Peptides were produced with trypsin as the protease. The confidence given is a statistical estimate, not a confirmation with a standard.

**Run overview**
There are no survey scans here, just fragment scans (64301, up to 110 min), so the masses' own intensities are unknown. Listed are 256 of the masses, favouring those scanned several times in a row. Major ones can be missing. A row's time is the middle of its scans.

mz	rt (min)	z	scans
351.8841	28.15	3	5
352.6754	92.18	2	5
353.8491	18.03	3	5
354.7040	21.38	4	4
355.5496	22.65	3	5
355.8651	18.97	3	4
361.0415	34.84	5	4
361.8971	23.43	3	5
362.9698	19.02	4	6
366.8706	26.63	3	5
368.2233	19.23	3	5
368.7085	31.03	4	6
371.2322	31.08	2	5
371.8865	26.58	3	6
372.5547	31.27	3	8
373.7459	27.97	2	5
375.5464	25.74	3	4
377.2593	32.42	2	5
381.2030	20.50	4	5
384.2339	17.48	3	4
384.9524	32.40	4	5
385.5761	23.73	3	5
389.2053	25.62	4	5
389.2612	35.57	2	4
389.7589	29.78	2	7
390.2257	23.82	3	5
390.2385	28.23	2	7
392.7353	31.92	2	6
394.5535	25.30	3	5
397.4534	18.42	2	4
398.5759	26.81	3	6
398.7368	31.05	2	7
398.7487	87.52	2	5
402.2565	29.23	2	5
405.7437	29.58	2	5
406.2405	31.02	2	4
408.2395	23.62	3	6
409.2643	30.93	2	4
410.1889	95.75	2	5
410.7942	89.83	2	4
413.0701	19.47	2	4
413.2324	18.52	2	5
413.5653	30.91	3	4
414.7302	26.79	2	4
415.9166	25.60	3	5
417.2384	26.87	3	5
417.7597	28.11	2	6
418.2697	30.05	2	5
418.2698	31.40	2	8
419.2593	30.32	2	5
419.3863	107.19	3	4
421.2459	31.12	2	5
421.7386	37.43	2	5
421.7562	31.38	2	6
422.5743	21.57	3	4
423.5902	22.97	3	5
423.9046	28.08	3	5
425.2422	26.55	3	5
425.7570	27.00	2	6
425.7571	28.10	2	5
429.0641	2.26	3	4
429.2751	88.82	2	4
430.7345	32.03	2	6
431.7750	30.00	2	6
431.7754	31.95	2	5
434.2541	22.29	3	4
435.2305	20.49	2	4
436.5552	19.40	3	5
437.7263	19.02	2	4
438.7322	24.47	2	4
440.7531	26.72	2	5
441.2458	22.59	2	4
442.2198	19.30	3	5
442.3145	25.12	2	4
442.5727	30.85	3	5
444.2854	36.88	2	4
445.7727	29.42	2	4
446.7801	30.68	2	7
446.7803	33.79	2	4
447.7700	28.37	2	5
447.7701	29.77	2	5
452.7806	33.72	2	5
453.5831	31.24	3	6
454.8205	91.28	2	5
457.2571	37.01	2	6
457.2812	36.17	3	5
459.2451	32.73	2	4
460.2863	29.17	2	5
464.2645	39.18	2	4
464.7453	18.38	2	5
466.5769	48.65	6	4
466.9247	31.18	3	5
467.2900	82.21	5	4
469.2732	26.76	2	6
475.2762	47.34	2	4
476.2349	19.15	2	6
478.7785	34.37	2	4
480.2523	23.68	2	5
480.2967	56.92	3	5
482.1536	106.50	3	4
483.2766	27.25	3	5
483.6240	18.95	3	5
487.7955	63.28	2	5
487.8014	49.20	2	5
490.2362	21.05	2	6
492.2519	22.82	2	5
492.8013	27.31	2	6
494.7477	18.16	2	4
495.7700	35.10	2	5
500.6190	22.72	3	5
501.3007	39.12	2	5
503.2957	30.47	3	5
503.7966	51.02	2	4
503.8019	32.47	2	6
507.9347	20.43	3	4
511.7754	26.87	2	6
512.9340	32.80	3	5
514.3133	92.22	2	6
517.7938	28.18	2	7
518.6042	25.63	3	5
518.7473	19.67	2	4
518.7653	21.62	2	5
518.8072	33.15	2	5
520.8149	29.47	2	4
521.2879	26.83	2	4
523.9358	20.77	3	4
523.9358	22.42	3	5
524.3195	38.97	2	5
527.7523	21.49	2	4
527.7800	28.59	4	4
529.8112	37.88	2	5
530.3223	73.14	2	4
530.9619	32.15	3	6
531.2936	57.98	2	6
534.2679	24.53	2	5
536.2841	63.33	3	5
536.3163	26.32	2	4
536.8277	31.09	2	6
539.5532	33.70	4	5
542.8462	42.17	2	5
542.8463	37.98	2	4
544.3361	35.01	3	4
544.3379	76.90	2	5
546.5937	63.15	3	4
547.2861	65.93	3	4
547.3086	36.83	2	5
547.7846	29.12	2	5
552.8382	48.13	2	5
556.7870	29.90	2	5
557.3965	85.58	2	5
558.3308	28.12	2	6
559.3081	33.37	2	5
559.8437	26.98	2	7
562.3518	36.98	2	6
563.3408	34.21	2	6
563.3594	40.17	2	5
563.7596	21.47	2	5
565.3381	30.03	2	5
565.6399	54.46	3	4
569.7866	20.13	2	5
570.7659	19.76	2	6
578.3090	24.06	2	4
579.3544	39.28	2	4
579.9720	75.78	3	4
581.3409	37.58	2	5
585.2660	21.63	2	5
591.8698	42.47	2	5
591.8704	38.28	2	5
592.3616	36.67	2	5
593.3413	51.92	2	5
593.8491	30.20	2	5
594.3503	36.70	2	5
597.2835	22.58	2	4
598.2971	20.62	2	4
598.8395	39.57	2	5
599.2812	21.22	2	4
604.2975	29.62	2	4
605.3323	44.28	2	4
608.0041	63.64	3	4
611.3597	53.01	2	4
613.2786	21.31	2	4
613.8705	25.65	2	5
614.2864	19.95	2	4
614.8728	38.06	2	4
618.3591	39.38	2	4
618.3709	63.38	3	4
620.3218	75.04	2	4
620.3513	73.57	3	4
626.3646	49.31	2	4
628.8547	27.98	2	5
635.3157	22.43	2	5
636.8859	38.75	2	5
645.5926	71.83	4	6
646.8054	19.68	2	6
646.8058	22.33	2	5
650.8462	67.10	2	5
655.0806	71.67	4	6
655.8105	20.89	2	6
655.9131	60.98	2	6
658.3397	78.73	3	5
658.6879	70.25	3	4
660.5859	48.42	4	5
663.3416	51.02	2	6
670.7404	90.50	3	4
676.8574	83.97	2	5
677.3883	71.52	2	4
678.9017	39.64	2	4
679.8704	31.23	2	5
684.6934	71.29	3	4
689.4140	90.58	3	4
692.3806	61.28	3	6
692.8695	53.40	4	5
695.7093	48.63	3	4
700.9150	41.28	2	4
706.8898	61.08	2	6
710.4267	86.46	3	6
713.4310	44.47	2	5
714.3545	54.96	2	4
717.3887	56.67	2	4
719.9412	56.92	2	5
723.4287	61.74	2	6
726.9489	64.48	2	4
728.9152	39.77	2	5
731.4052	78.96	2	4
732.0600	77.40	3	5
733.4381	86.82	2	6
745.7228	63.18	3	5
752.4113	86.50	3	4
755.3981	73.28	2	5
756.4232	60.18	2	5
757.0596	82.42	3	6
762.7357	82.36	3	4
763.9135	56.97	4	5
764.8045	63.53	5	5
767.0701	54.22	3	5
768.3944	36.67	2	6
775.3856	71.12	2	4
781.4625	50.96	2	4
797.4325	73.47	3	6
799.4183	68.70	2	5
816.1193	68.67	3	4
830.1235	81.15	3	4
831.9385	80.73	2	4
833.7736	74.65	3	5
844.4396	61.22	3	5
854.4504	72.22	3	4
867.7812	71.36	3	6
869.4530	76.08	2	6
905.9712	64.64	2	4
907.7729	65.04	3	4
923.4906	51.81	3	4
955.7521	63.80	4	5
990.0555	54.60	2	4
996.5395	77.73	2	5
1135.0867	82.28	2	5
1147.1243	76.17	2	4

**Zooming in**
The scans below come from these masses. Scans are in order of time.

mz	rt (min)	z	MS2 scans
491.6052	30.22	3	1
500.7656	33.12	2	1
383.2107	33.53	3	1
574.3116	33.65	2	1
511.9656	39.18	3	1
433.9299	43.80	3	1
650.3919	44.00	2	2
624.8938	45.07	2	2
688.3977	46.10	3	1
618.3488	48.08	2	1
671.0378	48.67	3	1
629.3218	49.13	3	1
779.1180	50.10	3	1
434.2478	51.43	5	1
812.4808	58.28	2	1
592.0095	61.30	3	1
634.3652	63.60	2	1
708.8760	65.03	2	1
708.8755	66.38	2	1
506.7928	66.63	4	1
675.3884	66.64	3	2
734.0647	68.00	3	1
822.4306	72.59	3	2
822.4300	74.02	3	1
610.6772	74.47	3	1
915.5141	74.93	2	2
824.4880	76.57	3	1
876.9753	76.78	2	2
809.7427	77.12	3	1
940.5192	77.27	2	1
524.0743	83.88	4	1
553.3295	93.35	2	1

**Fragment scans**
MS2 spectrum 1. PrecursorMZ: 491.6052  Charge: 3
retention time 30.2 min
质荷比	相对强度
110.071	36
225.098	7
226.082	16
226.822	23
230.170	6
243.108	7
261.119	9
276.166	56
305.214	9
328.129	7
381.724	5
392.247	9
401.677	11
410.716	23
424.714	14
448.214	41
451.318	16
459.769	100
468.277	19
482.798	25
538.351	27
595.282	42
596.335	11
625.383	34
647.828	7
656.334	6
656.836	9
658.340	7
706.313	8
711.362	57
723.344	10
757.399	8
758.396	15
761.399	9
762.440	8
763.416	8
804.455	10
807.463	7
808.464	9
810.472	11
Annotation: 451.318: y1 +K[+304.2071] | 538.351: y2 +S | 625.383: y3 +S | 762.440: y4 +H | 381.724: y4++ | 468.277: b1 +[+304.2071]-Y | 596.335: b2 +Q | 711.362: b3 +D | 424.714: b4++ +H | 110.071: imm(H) | 305.214: whole tag
ID: [+304.2071]-YQDHSSK[+304.2071]
P(correct): 99%
Other candidates: none found

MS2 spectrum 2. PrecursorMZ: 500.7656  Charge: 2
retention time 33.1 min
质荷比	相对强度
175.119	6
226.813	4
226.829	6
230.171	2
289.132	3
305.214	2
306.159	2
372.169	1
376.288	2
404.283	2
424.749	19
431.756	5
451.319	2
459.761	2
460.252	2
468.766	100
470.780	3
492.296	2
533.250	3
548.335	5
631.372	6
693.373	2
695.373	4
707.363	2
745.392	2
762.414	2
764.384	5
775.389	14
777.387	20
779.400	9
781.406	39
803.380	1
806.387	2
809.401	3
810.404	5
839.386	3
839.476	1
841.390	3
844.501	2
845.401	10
Annotation: -
ID: no confident match

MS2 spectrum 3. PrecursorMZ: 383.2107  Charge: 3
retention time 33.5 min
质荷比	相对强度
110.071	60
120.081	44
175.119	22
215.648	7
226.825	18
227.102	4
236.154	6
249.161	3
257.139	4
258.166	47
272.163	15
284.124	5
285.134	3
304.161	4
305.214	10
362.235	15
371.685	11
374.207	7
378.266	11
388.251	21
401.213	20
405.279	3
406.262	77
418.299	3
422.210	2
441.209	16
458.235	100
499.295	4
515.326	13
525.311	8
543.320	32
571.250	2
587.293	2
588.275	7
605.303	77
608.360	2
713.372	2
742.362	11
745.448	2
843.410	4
Annotation: 175.119: y1 +R | 304.161: y2 +E | 401.213: y3 +P | 458.235: y4 +G | 605.303: y5 +F | 742.362: y6 +H | 371.685: y6++ | 406.262: b1 +[+304.2071]-T | 543.320: b2 +H | 272.163: b2++ | 374.207: b4++ +FG | 441.209: y4-NH3 | 587.293: y5-H2O | 588.275: y5-NH3 | 525.311: b2-H2O | 378.266: a1 | 515.326: a2 | 227.102: int(PE) | 257.139: int(HF-CO) | 284.124: int(GPE) | 285.134: int(HF) | 110.071: imm(H) | 120.081: imm(F) | 305.214: whole tag
ID: [+304.2071]-THFGPER
P(correct): 99%
Other candidates: none found

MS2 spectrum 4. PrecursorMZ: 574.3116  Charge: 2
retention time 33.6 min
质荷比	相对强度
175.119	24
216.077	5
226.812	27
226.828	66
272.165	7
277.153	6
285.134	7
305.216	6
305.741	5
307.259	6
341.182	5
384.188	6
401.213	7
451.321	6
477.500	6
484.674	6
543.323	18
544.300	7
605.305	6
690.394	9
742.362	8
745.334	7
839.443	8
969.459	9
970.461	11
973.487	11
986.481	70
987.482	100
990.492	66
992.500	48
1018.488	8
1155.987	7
The same neutral mass as scan 3, in a different charge state and at about the same time. Shared peaks include scan 3's b2, y1, y3, y5 and y6.
Annotation: 175.119: y1 +R | 401.213: y3 +PE | 605.305: y5 +FG | 742.362: y6 +H | 543.323: b2 +[+304.2071]-TH | 690.394: b3 +F | 384.188: y3-NH3 | 305.216: whole tag
ID: [+304.2071]-THFGPER
P(correct): 90%
Other candidates: none found

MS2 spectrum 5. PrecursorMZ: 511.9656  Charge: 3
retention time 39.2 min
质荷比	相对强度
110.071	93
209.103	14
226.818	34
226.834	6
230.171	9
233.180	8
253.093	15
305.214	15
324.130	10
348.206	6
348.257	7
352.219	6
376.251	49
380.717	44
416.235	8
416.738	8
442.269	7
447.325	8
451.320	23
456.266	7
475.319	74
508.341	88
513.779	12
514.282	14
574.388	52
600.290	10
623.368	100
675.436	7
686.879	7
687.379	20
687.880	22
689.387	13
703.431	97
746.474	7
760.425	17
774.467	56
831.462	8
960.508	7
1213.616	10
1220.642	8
Annotation: 451.320: y1 +K[+304.2071] | 508.341: y2 +G | 623.368: y3 +D | 760.425: y4 +H | 380.717: y4++ | 831.462: y5 +A | 416.235: y5++ | 960.508: y6 +E | 376.251: b1 +[+304.2071]-A | 475.319: b2 +V | 574.388: b3 +V | 703.431: b4 +E | 774.467: b5 +A | 456.266: b6++ +H | 513.779: b7++ +D | 348.257: a1 | 447.325: a2 | 675.436: a4 | 746.474: a5 | 209.103: int(AH) | 253.093: int(HD) | 324.130: int(AHD) | 110.071: imm(H) | 305.214: whole tag | 514.282: b7++ isotope
ID: [+304.2071]-AVVEAHDGK[+304.2071]
P(correct): 99%
Other candidates: none found

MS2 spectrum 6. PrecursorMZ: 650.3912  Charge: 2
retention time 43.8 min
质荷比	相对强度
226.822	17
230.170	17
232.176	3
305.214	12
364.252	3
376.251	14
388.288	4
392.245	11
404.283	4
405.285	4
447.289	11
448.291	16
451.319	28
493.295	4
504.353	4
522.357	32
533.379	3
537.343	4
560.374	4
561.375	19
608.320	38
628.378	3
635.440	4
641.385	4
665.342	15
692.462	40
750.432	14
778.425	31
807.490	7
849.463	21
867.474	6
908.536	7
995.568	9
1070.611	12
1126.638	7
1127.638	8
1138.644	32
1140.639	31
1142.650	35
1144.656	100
Annotation: 451.319: y1 +K[+304.2071] | 522.357: y2 +A | 635.440: y3 +I | 692.462: y4 +G | 807.490: y5 +D | 908.536: y6 +T | 392.245: b1 +[+304.2071]-S | 493.295: b2 +T | 608.320: b3 +D | 665.342: b4 +G | 778.425: b5 +I | 849.463: b6 +A | 364.252: a1 | 750.432: a5 | 641.385: prec-H2O++ | 305.214: whole tag
ID: [+304.2071]-STDGIAK[+304.2071]
P(correct): 99%
Other candidates: none found

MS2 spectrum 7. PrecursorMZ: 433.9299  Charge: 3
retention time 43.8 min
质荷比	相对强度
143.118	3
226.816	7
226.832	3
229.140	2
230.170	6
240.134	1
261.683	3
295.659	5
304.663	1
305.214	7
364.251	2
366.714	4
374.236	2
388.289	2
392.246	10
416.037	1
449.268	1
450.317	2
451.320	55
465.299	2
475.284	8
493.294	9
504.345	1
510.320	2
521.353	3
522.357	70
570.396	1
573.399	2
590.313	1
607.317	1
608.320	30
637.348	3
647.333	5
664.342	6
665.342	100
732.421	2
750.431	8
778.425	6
Same neutral mass as scan 6, in a different charge state and at about the same time. The peaks in common include scan 6's b1, b2, b3, b4, b5, y1 and y2.
Annotation: 451.320: y1 +K[+304.2071] | 522.357: y2 +A | 261.683: y2++ | 392.246: b1 +[+304.2071]-S | 493.294: b2 +T | 608.320: b3 +D | 665.342: b4 +G | 778.425: b5 +I | 504.345: y2-H2O | 475.284: b2-H2O | 590.313: b3-H2O | 647.333: b4-H2O | 364.251: a1 | 465.299: a2 | 637.348: a4 | 750.431: a5 | 305.214: whole tag
ID: [+304.2071]-STDGIAK[+304.2071]
P(correct): 99%
Other candidates: none found

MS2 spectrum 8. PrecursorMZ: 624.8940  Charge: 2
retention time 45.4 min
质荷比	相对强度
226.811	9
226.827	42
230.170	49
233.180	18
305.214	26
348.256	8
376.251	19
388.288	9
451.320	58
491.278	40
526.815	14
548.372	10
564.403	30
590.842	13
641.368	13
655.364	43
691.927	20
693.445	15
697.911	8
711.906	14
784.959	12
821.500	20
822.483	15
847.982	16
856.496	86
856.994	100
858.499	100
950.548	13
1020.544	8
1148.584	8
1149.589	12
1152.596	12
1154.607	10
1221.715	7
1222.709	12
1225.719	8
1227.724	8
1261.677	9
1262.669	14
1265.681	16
Annotation: -
ID: no peptide assigned

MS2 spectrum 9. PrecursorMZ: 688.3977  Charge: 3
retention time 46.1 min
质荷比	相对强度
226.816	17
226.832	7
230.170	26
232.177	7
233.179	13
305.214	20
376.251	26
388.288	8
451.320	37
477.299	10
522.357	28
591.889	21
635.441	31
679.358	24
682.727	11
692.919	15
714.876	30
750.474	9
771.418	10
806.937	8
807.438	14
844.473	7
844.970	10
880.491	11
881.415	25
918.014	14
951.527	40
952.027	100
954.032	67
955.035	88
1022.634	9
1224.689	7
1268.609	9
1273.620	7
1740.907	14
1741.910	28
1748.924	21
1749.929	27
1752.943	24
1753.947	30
Annotation: 451.320: y1 +K[+304.2071] | 522.357: y2 +A | 635.441: y3 +L | 750.474: y4 +D | 591.889: y5++ +K[+304.2071] | 692.919: y7++ +SD | 844.473: y10++ +TSD | 376.251: b1 +[+304.2071]-A | 477.299: b2 +T | 679.358: b4 +SD | 881.415: b6 +SD | 714.876: b8++ +K[+304.2071]D | 771.418: b9++ +L | 806.937: b10++ +A | 682.727: prec-NH3+++ | 305.214: whole tag | 807.438: b10++ isotope | 844.970: y10++ isotope
ID: [+304.2071]-ATSDSDK[+304.2071]DLAK[+304.2071]
P(correct): 99%
Other candidates: none found

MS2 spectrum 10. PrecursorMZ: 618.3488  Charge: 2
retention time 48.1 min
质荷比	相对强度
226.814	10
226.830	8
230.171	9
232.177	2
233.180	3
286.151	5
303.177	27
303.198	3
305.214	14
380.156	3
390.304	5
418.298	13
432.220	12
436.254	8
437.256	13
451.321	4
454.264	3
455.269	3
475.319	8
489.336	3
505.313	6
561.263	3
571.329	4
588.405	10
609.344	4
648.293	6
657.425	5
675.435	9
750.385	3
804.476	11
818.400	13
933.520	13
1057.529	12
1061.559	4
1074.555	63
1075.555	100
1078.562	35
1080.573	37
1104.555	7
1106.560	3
Annotation: 303.177: y2 +QR | 432.220: y3 +E | 561.263: y4 +E | 648.293: y5 +S | 818.400: y7 +GL | 418.298: b1 +[+304.2071]-L | 475.319: b2 +G | 588.405: b3 +L | 675.435: b4 +S | 804.476: b5 +E | 933.520: b6 +E | 286.151: y2-NH3 | 657.425: b4-H2O | 390.304: a1 | 609.344: prec-H2O++ | 305.214: whole tag
ID: [+304.2071]-LGLSEEQR
P(correct): 99%
Other candidates: none found

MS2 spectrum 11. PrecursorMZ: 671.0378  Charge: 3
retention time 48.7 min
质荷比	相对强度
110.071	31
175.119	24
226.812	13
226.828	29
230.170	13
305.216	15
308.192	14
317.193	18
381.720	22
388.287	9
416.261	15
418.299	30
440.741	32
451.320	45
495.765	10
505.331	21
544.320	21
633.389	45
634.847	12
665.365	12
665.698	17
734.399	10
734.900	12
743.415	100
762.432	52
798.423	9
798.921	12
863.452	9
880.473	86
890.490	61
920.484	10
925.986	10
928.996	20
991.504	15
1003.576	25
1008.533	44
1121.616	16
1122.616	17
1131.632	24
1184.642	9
Annotation: 175.119: y1 +R | 317.193: y3 +AA | 416.261: y4 +V | 544.320: y5 +Q | 743.415: y7 +AQ | 880.473: y8 +H | 440.741: y8++ | 1008.533: y9 +Q | 1121.616: y10 +L | 418.299: b1 +[+304.2071]-L | 505.331: b2 +S | 633.389: b3 +Q | 762.432: b4 +E | 890.490: b5 +Q | 1003.576: b6 +L | 1131.632: b7 +Q | 634.847: b8++ +H | 734.399: b10++ +AQ | 798.423: b11++ +Q | 863.452: y8-NH3 | 991.504: y9-NH3 | 665.365: prec-NH3+++ | 110.071: imm(H) | 305.216: whole tag | 665.698: prec-NH3+++ isotope | 734.900: b10++ isotope | 798.921: b11++ isotope | 1122.616: y10 isotope
ID: [+304.2071]-LSQEQLQHAQQVAAR
P(correct): 99%
Other candidates: none found

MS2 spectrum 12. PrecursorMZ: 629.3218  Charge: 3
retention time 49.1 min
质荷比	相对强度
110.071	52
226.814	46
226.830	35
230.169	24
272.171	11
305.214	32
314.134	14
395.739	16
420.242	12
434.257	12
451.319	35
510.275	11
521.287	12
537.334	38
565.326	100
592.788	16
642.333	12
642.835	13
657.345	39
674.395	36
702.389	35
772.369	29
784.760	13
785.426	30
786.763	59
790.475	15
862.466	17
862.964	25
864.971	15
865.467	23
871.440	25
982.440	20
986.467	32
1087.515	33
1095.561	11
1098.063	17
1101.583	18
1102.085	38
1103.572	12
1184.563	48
Annotation: 272.171: y2 +PR | 510.275: y4 +TH | 657.345: y5 +F | 772.369: y6 +D | 871.440: y7 +V | 986.467: y8 +D | 1087.515: y9 +T | 1184.563: y10 +P | 592.788: y10++ | 565.326: b2 +[+304.2071]-PY | 702.389: b3 +H | 537.334: a2 | 674.395: a3 | 314.134: int(PTD) | 110.071: imm(H) | 305.214: whole tag
ID: [+304.2071]-PYHPTDVDFTHPR
P(correct): 99%
Other candidates: none found

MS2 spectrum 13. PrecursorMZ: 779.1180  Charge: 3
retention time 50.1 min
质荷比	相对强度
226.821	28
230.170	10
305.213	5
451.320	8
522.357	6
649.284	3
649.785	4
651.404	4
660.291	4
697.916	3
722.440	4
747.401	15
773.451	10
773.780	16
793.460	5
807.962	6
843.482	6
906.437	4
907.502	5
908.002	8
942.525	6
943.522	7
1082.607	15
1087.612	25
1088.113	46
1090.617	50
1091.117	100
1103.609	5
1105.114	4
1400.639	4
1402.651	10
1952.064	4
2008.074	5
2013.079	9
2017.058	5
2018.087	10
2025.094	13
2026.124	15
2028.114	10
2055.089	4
Annotation: 451.320: y1 +K[+304.2071] | 522.357: y2 +A | 651.404: y3 +E | 722.440: y4 +A | 942.525: y6 +GY | 907.502: b10++ | 773.451: prec-NH3+++ | 305.213: whole tag | 773.780: prec-NH3+++ isotope | 908.002: b10++ isotope | 943.522: y6 isotope
ID: [+304.2071]-EREK[+304.2071]LEGYAEAK[+304.2071]
P(correct): 90%
Other candidates: none found

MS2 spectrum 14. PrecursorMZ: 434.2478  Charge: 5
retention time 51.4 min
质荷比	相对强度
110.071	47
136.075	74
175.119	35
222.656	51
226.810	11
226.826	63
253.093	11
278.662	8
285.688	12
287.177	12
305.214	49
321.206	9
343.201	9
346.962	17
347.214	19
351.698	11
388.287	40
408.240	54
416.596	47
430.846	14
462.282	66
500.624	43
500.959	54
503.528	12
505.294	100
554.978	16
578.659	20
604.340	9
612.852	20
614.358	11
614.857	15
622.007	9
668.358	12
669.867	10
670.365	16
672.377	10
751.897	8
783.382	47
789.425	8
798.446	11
Annotation: 175.119: y1 +R | 222.656: y3++ +LR | 287.177: y4++ +E | 351.698: y5++ +E | 408.240: y6++ +L | 416.596: y7+++ +K[+304.2071] | 462.282: y8+++ +H | 500.624: y9+++ +D | 554.978: y10+++ +Y | 578.659: y11+++ +A | 505.294: b2 +[+304.2071]-EA | 668.358: b3 +Y | 783.382: b4 +D | 278.662: y4-NH3++ | 798.446: y6-NH3 | 789.425: b8-NH3++ | 430.846: prec-NH3^5 | 253.093: int(DH) | 110.071: imm(H) | 136.075: imm(Y) | 305.214: whole tag | 500.959: y9+++ isotope
ID: [+304.2071]-EAYDHK[+304.2071]LEELRR
P(correct): 99%
Other candidates: none found

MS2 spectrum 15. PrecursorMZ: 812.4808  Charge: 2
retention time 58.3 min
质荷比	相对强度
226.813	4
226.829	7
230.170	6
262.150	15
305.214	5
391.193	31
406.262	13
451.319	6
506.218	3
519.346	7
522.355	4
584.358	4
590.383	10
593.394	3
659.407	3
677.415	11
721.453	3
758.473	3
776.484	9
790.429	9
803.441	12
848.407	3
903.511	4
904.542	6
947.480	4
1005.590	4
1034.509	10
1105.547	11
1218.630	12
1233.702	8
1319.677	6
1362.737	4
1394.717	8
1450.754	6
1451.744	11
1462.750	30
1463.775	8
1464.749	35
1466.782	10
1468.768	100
Annotation: 451.319: y1 +K[+304.2071] | 522.355: y2 +A | 593.394: y3 +A | 721.453: y4 +Q | 790.429: b4 | 903.511: b5 +I | 305.214: whole tag
ID: [+304.2071]-INEEIQAAK[+304.2071]
P(correct): 90%
Other candidates: none found
Apparently also in the isolation window: [+304.2071]-TLASVQTLDESR/2 at m/z 812.45, with 262.150: y2 | 391.193: y3 | 506.218: y4 | 519.346: b2 | 590.383: b3 | 677.415: b4 | 776.484: b5 | 848.407: y7 | 904.542: b6 | 947.480: y8 | 1005.590: b7 | 1034.509: y9 | 1105.547: y10 | 1218.630: y11 | 1233.702: b9 | 1362.737: b10

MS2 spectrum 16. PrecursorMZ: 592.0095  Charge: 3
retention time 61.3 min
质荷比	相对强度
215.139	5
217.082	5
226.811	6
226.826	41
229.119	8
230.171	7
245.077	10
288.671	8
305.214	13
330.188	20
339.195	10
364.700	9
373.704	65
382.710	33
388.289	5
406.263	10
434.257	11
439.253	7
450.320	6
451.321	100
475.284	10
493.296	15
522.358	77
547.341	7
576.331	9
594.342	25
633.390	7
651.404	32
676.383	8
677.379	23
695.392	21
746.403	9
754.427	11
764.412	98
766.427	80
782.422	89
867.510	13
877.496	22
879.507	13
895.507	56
Annotation: 451.321: y1 +K[+304.2071] | 522.358: y2 +A | 651.404: y3 +E | 766.427: y4 +D | 879.507: y5 +I | 406.263: b1 +[+304.2071]-T | 493.296: b2 +S | 594.342: b3 +T | 695.392: b4 +T | 782.422: b5 +S | 895.507: b6 +L | 633.390: y3-H2O | 475.284: b2-H2O | 576.331: b3-H2O | 677.379: b4-H2O | 764.412: b5-H2O | 877.496: b6-H2O | 754.427: a5 | 867.510: a6 | 217.082: int(DE-CO) | 229.119: int(ID) | 245.077: int(DE) | 305.214: whole tag
ID: [+304.2071]-TSTTSLIDEAK[+304.2071]
P(correct): 99%
Other candidates: none found

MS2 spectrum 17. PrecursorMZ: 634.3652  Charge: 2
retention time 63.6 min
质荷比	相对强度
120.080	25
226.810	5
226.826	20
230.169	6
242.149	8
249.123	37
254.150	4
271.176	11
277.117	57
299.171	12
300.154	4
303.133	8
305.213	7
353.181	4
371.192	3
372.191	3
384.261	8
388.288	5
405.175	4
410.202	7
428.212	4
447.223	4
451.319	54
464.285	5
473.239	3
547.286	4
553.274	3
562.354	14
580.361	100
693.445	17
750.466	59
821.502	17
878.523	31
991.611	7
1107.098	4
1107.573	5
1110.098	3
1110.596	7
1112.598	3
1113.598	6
Annotation: 451.319: y1 +K[+304.2071] | 580.361: y2 +E | 693.445: y3 +I | 750.466: y4 +G | 821.502: y5 +A | 878.523: y6 +G | 991.611: y7 +L | 277.117: b2 +FE | 447.223: b4 +LG | 562.354: y2-H2O | 372.191: b3-H2O | 249.123: a2 | 242.149: int(LGA) | 299.171: int(LGAG) | 300.154: int(ELG) | 371.192: int(ELGA) | 120.080: imm(F) | 305.213: whole tag
ID: FELGAGIEK[+304.2071]
P(correct): 99%
Other candidates: none found

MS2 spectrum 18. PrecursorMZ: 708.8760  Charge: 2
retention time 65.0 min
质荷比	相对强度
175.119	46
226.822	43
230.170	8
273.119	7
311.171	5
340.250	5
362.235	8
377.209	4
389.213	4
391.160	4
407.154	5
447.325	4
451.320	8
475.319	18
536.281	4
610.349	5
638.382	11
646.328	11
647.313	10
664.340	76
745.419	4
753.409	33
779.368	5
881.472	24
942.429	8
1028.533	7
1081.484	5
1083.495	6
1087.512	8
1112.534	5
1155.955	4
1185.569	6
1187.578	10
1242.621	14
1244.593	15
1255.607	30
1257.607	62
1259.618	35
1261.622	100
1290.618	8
Annotation: 175.119: y1 +R | 389.213: y3 +VN[+0.9840] | 536.281: y4 +F | 664.340: y5 +Q | 779.368: y6 +D | 942.429: y7 +Y | 362.235: b1 +[+304.2071]-G | 475.319: b2 +I | 638.382: b3 +Y | 753.409: b4 +D | 881.472: b5 +Q | 1028.533: b6 +F | 1242.621: b8 +VN[+0.9840] | 273.119: y2-NH3 | 647.313: y5-NH3 | 447.325: a2 | 391.160: int(DQF) | 407.154: int(YDQ)
ID: [+304.2071]-GIYDQFVN[+0.9840]R
P(correct): 99%
Other candidates: none found

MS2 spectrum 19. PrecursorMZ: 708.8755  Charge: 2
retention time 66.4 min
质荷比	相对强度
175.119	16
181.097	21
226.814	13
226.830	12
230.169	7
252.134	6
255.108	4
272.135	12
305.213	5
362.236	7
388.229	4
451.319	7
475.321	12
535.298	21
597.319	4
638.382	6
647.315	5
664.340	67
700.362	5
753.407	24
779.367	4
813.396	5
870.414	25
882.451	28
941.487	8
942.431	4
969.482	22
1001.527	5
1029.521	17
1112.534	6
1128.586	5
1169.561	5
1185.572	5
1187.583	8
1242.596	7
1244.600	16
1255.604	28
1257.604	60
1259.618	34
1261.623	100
Same precursor as scan 18. A modification may sit on another residue here, which would move the fragments between the two sites. The peaks in common include that scan's b1, b2, b3, b4, y1, y5, y6 and y7.
Annotation: 175.119: y1 +R | 388.229: y3 +VN | 535.298: y4 +F | 664.340: y5 +Q[+0.9840] | 779.367: y6 +D | 942.431: y7 +Y | 362.236: b1 +[+304.2071]-G | 475.321: b2 +I | 638.382: b3 +Y | 753.407: b4 +D | 882.451: b5 +Q[+0.9840] | 1029.521: b6 +F | 1128.586: b7 +V | 272.135: y2-NH3 | 647.315: y5-NH3 | 1001.527: a6 | 700.362: prec-NH3++ | 305.213: whole tag
ID: [+304.2071]-GIYDQ[+0.9840]FVNR
P(correct): 99%
Other candidates: none found

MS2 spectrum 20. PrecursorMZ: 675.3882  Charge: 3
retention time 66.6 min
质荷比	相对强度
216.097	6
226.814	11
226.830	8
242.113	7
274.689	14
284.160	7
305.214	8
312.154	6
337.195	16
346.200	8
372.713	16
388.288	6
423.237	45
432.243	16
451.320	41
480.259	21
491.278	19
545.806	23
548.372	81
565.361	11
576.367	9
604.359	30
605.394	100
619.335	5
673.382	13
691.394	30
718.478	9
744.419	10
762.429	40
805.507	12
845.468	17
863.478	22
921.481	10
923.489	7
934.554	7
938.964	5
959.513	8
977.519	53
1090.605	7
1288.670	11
Annotation: 451.320: y1 +K[+304.2071] | 548.372: y2 +P | 274.689: y2++ | 605.394: y3 +G | 718.478: y4 +I | 805.507: y5 +S | 934.554: y6 +E | 491.278: b2 +[+304.2071]-GE | 604.359: b3 +I | 691.394: b4 +S | 762.429: b5 +A | 863.478: b6 +T | 977.519: b7 +N | 1090.605: b8 +I | 673.382: b4-H2O | 744.419: b5-H2O | 845.468: b6-H2O | 959.513: b7-H2O | 1288.670: b10-H2O | 576.367: a3 | 216.097: int(TN) | 305.214: whole tag
ID: [+304.2071]-GEISATNIESIGPK[+304.2071]
P(correct): 99%
Other candidates: none found

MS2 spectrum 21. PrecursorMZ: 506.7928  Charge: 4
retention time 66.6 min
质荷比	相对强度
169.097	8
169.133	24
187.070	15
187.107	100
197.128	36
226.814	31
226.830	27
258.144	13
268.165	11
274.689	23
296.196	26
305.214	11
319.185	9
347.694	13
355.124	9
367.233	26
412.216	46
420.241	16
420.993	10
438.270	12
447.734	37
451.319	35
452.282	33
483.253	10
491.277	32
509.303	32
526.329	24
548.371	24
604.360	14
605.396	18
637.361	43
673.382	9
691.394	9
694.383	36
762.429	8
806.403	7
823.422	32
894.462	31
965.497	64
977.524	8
Same neutral mass as scan 20, in a different charge state and at about the same time. Shared peaks include that scan's b3, b4, b5, b7, y1, y2, y2++ and y3.
Annotation: 451.319: y1 +K[+304.2071] | 548.371: y2 +P | 274.689: y2++ | 605.396: y3 +G | 491.277: b2 +[+304.2071]-GE | 604.360: b3 +I | 691.394: b4 +S | 762.429: b5 +A | 977.524: b7 +TN | 673.382: b4-H2O | 305.214: whole tag
ID: [+304.2071]-GEISATNIESIGPK[+304.2071]
P(correct): 99%
Other candidates: none found

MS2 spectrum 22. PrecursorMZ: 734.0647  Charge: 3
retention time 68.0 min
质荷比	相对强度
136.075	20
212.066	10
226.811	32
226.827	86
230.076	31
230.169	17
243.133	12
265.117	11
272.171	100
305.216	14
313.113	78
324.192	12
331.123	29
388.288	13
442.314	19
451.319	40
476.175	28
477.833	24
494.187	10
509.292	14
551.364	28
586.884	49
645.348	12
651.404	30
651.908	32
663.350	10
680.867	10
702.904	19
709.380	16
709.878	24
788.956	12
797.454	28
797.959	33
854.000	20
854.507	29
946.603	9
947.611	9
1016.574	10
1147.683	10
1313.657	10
Annotation: 451.319: y1 +K[+304.2071] | 442.314: y2++ +K[+304.2071] | 477.833: y3++ +A | 551.364: y4++ +F | 586.884: y5++ +A | 651.404: y6++ +E | 797.454: y8++ +EY | 854.000: y9++ +L | 230.076: b2 +ND | 331.123: b3 +T | 494.187: b4 +Y | 212.066: b2-H2O | 313.113: b3-H2O | 476.175: b4-H2O | 243.133: int(LE) | 265.117: int(TY) | 136.075: imm(Y) | 305.216: whole tag | 651.908: y6++ isotope | 797.959: y8++ isotope | 854.507: y9++ isotope
ID: NDTYLEYEAFAK[+304.2071]K[+304.2071]
P(correct): 99%
Other candidates: none found

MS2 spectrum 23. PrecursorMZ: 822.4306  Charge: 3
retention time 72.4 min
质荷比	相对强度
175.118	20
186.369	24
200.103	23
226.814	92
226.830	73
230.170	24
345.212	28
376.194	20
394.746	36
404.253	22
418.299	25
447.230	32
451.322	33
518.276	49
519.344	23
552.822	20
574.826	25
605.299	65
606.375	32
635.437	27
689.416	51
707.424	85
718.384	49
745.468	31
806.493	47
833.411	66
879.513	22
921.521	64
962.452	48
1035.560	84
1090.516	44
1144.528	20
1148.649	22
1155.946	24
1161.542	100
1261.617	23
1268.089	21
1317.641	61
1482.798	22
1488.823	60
Annotation: 175.118: y1 +R | 376.194: y3 +NS | 447.230: y4 +A | 605.299: y6 +SA | 718.384: y7 +L | 833.411: y8 +N[+0.9840] | 962.452: y9 +E | 1090.516: y10 +Q | 1161.542: y11 +A | 1317.641: y13 +GV | 418.299: b1 +[+304.2071]-L | 519.344: b2 +T | 606.375: b3 +S | 707.424: b4 +T | 806.493: b5 +V | 921.521: b6 +D | 1035.560: b7 +N | 1148.649: b8 +L | 1144.528: y11-NH3 | 689.416: b4-H2O | 200.103: int(AQ)
ID: [+304.2071]-LTSTVDNLGVAQEN[+0.9840]LSAANSR
P(correct): 99%
Other candidates: none found

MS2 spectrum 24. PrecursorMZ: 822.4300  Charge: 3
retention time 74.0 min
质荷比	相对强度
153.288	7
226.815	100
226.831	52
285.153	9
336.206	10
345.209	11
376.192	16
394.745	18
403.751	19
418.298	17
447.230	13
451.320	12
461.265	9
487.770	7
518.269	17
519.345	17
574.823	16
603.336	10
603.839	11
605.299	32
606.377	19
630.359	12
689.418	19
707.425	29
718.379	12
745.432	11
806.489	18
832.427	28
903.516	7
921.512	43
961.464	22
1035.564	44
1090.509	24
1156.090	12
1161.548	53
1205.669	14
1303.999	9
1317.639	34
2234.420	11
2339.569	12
Same precursor as scan 23, but 2 min later. A modification may sit on another residue here, which would move the fragments between the two sites. Shared peaks include scan 23's b7, y3, y4, y6, y7, y10, y11 and y13.
Annotation: 376.192: y3 +NSR | 447.230: y4 +A | 518.269: y5 +A | 605.299: y6 +S | 718.379: y7 +L | 832.427: y8 +N | 961.464: y9 +E | 1090.509: y10 +Q[+0.9840] | 1161.548: y11 +A | 1317.639: y13 +GV | 418.298: b1 +[+304.2071]-L | 519.345: b2 +T | 606.377: b3 +S | 707.425: b4 +T | 806.489: b5 +V | 921.512: b6 +D | 1035.564: b7 +N | 1205.669: b9 +LG | 689.418: b4-H2O | 903.516: b6-H2O | 285.153: int(NLG)
ID: [+304.2071]-LTSTVDNLGVAQ[+0.9840]ENLSAANSR
P(correct): 99%
Other candidates: none found

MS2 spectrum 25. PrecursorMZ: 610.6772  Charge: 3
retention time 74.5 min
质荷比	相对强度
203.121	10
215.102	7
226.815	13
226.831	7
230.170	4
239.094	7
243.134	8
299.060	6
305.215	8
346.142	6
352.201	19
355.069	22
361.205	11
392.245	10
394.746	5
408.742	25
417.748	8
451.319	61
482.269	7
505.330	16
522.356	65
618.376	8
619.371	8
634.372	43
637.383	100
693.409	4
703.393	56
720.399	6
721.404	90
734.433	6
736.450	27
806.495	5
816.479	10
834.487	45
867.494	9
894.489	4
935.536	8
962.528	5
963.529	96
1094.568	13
Annotation: 451.319: y1 +K[+304.2071] | 522.356: y2 +A | 637.383: y3 +D | 736.450: y4 +V | 867.494: y5 +M | 392.245: b1 +[+304.2071]-S | 505.330: b2 +L | 634.372: b3 +E | 721.404: b4 +S | 834.487: b5 +L | 963.529: b6 +E | 1094.568: b7 +M | 619.371: y3-H2O | 703.393: b4-H2O | 816.479: b5-H2O | 693.409: a4 | 806.495: a5 | 935.536: a6 | 215.102: int(VD) | 243.134: int(LE) | 346.142: int(MVD) | 305.215: whole tag
ID: [+304.2071]-SLESLEMVDAK[+304.2071]
P(correct): 99%
Other candidates: none found

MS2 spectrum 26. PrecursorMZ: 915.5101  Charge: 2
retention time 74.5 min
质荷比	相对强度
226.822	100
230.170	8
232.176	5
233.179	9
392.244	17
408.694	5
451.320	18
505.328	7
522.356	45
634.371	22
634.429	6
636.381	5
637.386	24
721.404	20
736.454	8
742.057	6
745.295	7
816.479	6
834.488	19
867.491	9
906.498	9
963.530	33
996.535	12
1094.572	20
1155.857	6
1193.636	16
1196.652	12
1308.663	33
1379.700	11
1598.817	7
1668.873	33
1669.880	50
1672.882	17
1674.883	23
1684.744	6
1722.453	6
The same neutral mass as scan 25, in a different charge state and at about the same time. Shared peaks include scan 25's b5, b6, b7, y1, y2, y3, y4 and y5.
Annotation: 451.320: y1 +K[+304.2071] | 522.356: y2 +A | 637.386: y3 +D | 736.454: y4 +V | 867.491: y5 +M | 996.535: y6 +E | 1196.652: y8 +SL | 392.244: b1 +[+304.2071]-S | 505.328: b2 +L | 634.371: b3 +E | 721.404: b4 +S | 834.488: b5 +L | 963.530: b6 +E | 1094.572: b7 +M | 1193.636: b8 +V | 1308.663: b9 +D | 1379.700: b10 +A | 816.479: b5-H2O | 906.498: prec-H2O++
ID: [+304.2071]-SLESLEMVDAK[+304.2071]
P(correct): 99%
Other candidates: none found

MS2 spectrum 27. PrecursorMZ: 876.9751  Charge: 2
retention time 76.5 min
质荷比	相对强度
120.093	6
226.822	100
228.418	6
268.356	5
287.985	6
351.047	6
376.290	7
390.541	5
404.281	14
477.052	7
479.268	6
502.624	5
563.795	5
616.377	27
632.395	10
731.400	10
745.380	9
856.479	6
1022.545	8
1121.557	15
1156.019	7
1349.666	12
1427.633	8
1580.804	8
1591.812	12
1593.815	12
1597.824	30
Annotation: 616.377: y6 | 731.400: y7 +D | 1121.557: y10 +QFD | 1349.666: y12 +LN[+0.9840] | 404.281: b1 +[+304.2071]-V | 632.395: b3 +LN[+0.9840] | 1022.545: b6 +QFD | 376.290: a1
ID: [+304.2071]-VLN[+0.9840]QFDDAGIVTR
P(correct): 80%
Other candidates: none found

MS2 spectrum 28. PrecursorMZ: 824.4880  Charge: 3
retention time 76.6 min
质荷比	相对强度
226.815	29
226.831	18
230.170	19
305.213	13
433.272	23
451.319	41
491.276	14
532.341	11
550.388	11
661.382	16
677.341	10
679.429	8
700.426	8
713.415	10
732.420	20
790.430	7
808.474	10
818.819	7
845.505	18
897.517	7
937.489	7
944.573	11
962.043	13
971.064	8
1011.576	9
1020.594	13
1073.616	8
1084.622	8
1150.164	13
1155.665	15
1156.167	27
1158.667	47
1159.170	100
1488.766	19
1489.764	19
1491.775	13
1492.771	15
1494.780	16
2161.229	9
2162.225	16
Annotation: 451.319: y1 +K[+304.2071] | 550.388: y2 +V | 679.429: y3 +E | 808.474: y4 +E | 433.272: b1 +[+304.2071]-Q | 532.341: b2 +V | 661.382: b3 +E | 732.420: b4 +A | 845.505: b5 +L | 944.573: b6 +V | 1073.616: b7 +E | 962.043: y12-NH3++ | 1011.576: y13-NH3++ | 818.819: prec-NH3+++ | 305.213: whole tag
ID: [+304.2071]-QVEALVEASK[+304.2071]EEVK[+304.2071]
P(correct): 99%
Other candidates: none found
Apparently also in the isolation window: [+304.2071]-ADGELFFDK[+304.2071]/2 at m/z 825.45, with 491.276: b2 | 677.341: b4 | 713.415: y3 | 790.430: b5 | 937.489: b6

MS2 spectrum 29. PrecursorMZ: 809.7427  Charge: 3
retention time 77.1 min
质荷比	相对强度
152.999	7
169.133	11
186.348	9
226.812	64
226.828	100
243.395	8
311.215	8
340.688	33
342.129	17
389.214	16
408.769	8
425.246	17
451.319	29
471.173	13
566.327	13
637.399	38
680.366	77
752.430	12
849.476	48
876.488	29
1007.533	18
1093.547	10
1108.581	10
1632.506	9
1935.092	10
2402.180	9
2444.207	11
Annotation: 451.319: y1 +K[+304.2071] | 637.399: y2 +W | 752.430: y3 +D | 849.476: y4 +P | 425.246: y4++ | 1093.547: y6 +DE | 566.327: b2 +[+304.2071]-NF | 680.366: b3 +N | 876.488: b5 +PV | 1007.533: b6 +M | 1108.581: b7 +T | 342.129: int(PED) | 471.173: int(PEDE)
ID: [+304.2071]-NFNPVMTPEDEPDWK[+304.2071]
P(correct): 99%
Other candidates: none found

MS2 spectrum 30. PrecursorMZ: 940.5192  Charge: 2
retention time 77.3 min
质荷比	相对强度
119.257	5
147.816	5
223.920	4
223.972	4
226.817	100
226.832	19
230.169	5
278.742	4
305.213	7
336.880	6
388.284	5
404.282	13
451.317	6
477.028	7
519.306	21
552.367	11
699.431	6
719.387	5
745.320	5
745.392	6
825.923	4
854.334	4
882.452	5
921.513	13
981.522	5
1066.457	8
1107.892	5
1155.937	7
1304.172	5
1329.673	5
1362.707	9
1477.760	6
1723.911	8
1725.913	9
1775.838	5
Annotation: 451.317: y1 +K[+304.2071] | 552.367: y2 +T | 699.431: y3 +F | 404.282: b1 +[+304.2071]-V | 519.306: b2 +N[+0.9840] | 719.387: b4 +AE | 882.452: b5 +Y | 981.522: b6 +V | 305.213: whole tag
ID: [+304.2071]-VN[+0.9840]AEYVEAFTK[+304.2071]
P(correct): 99%
Other candidates: none found

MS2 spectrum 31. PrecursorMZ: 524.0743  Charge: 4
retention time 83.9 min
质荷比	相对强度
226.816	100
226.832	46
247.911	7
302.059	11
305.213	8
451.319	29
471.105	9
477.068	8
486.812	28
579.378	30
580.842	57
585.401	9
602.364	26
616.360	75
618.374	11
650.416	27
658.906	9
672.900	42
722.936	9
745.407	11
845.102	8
Annotation: 451.319: y1 +K[+304.2071] | 579.378: y3 +GA | 650.416: y4 +A | 486.812: b6++ | 580.842: b8++ +MG | 616.360: b9++ +A | 672.900: b10++ +L | 305.213: whole tag
ID: [+304.2071]-RVLALDMGALVAGAK[+304.2071]
P(correct): 99%
Other candidates: none found

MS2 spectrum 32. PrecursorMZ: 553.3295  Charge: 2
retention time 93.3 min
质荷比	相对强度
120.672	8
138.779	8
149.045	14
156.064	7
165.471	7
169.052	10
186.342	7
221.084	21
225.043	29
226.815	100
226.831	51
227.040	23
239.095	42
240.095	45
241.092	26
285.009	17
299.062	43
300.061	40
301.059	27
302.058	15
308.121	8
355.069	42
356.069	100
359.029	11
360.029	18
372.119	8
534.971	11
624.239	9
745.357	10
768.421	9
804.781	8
Annotation: -
ID: unknown

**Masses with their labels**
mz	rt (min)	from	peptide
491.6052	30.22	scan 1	[+304.2071]-YQDHSSK[+304.2071]
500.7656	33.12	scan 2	unassigned
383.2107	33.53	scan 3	[+304.2071]-THFGPER
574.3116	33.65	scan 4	[+304.2071]-THFGPER
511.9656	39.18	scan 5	[+304.2071]-AVVEAHDGK[+304.2071]
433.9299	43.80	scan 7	[+304.2071]-STDGIAK[+304.2071]
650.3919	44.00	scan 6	[+304.2071]-STDGIAK[+304.2071]
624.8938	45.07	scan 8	unassigned
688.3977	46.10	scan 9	[+304.2071]-ATSDSDK[+304.2071]DLAK[+304.2071]
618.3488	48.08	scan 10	[+304.2071]-LGLSEEQR
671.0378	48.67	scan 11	[+304.2071]-LSQEQLQHAQQVAAR
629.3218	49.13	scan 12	[+304.2071]-PYHPTDVDFTHPR
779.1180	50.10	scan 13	[+304.2071]-EREK[+304.2071]LEGYAEAK[+304.2071]
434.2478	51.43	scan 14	[+304.2071]-EAYDHK[+304.2071]LEELRR
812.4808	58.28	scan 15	[+304.2071]-INEEIQAAK[+304.2071]
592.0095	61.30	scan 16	[+304.2071]-TSTTSLIDEAK[+304.2071]
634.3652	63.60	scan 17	FELGAGIEK[+304.2071]
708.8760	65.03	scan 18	[+304.2071]-GIYDQFVN[+0.9840]R
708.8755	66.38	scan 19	[+304.2071]-GIYDQ[+0.9840]FVNR
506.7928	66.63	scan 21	[+304.2071]-GEISATNIESIGPK[+304.2071]
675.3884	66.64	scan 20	[+304.2071]-GEISATNIESIGPK[+304.2071]
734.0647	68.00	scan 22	NDTYLEYEAFAK[+304.2071]K[+304.2071]
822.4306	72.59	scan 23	[+304.2071]-LTSTVDNLGVAQEN[+0.9840]LSAANSR
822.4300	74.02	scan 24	[+304.2071]-LTSTVDNLGVAQ[+0.9840]ENLSAANSR
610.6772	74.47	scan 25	[+304.2071]-SLESLEMVDAK[+304.2071]
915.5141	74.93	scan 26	[+304.2071]-SLESLEMVDAK[+304.2071]
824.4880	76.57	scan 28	[+304.2071]-QVEALVEASK[+304.2071]EEVK[+304.2071]
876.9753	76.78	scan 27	[+304.2071]-VLN[+0.9840]QFDDAGIVTR (uncertain)
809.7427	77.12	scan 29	[+304.2071]-NFNPVMTPEDEPDWK[+304.2071]
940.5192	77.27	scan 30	[+304.2071]-VN[+0.9840]AEYVEAFTK[+304.2071]
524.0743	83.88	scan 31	[+304.2071]-RVLALDMGALVAGAK[+304.2071]
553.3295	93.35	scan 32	unassigned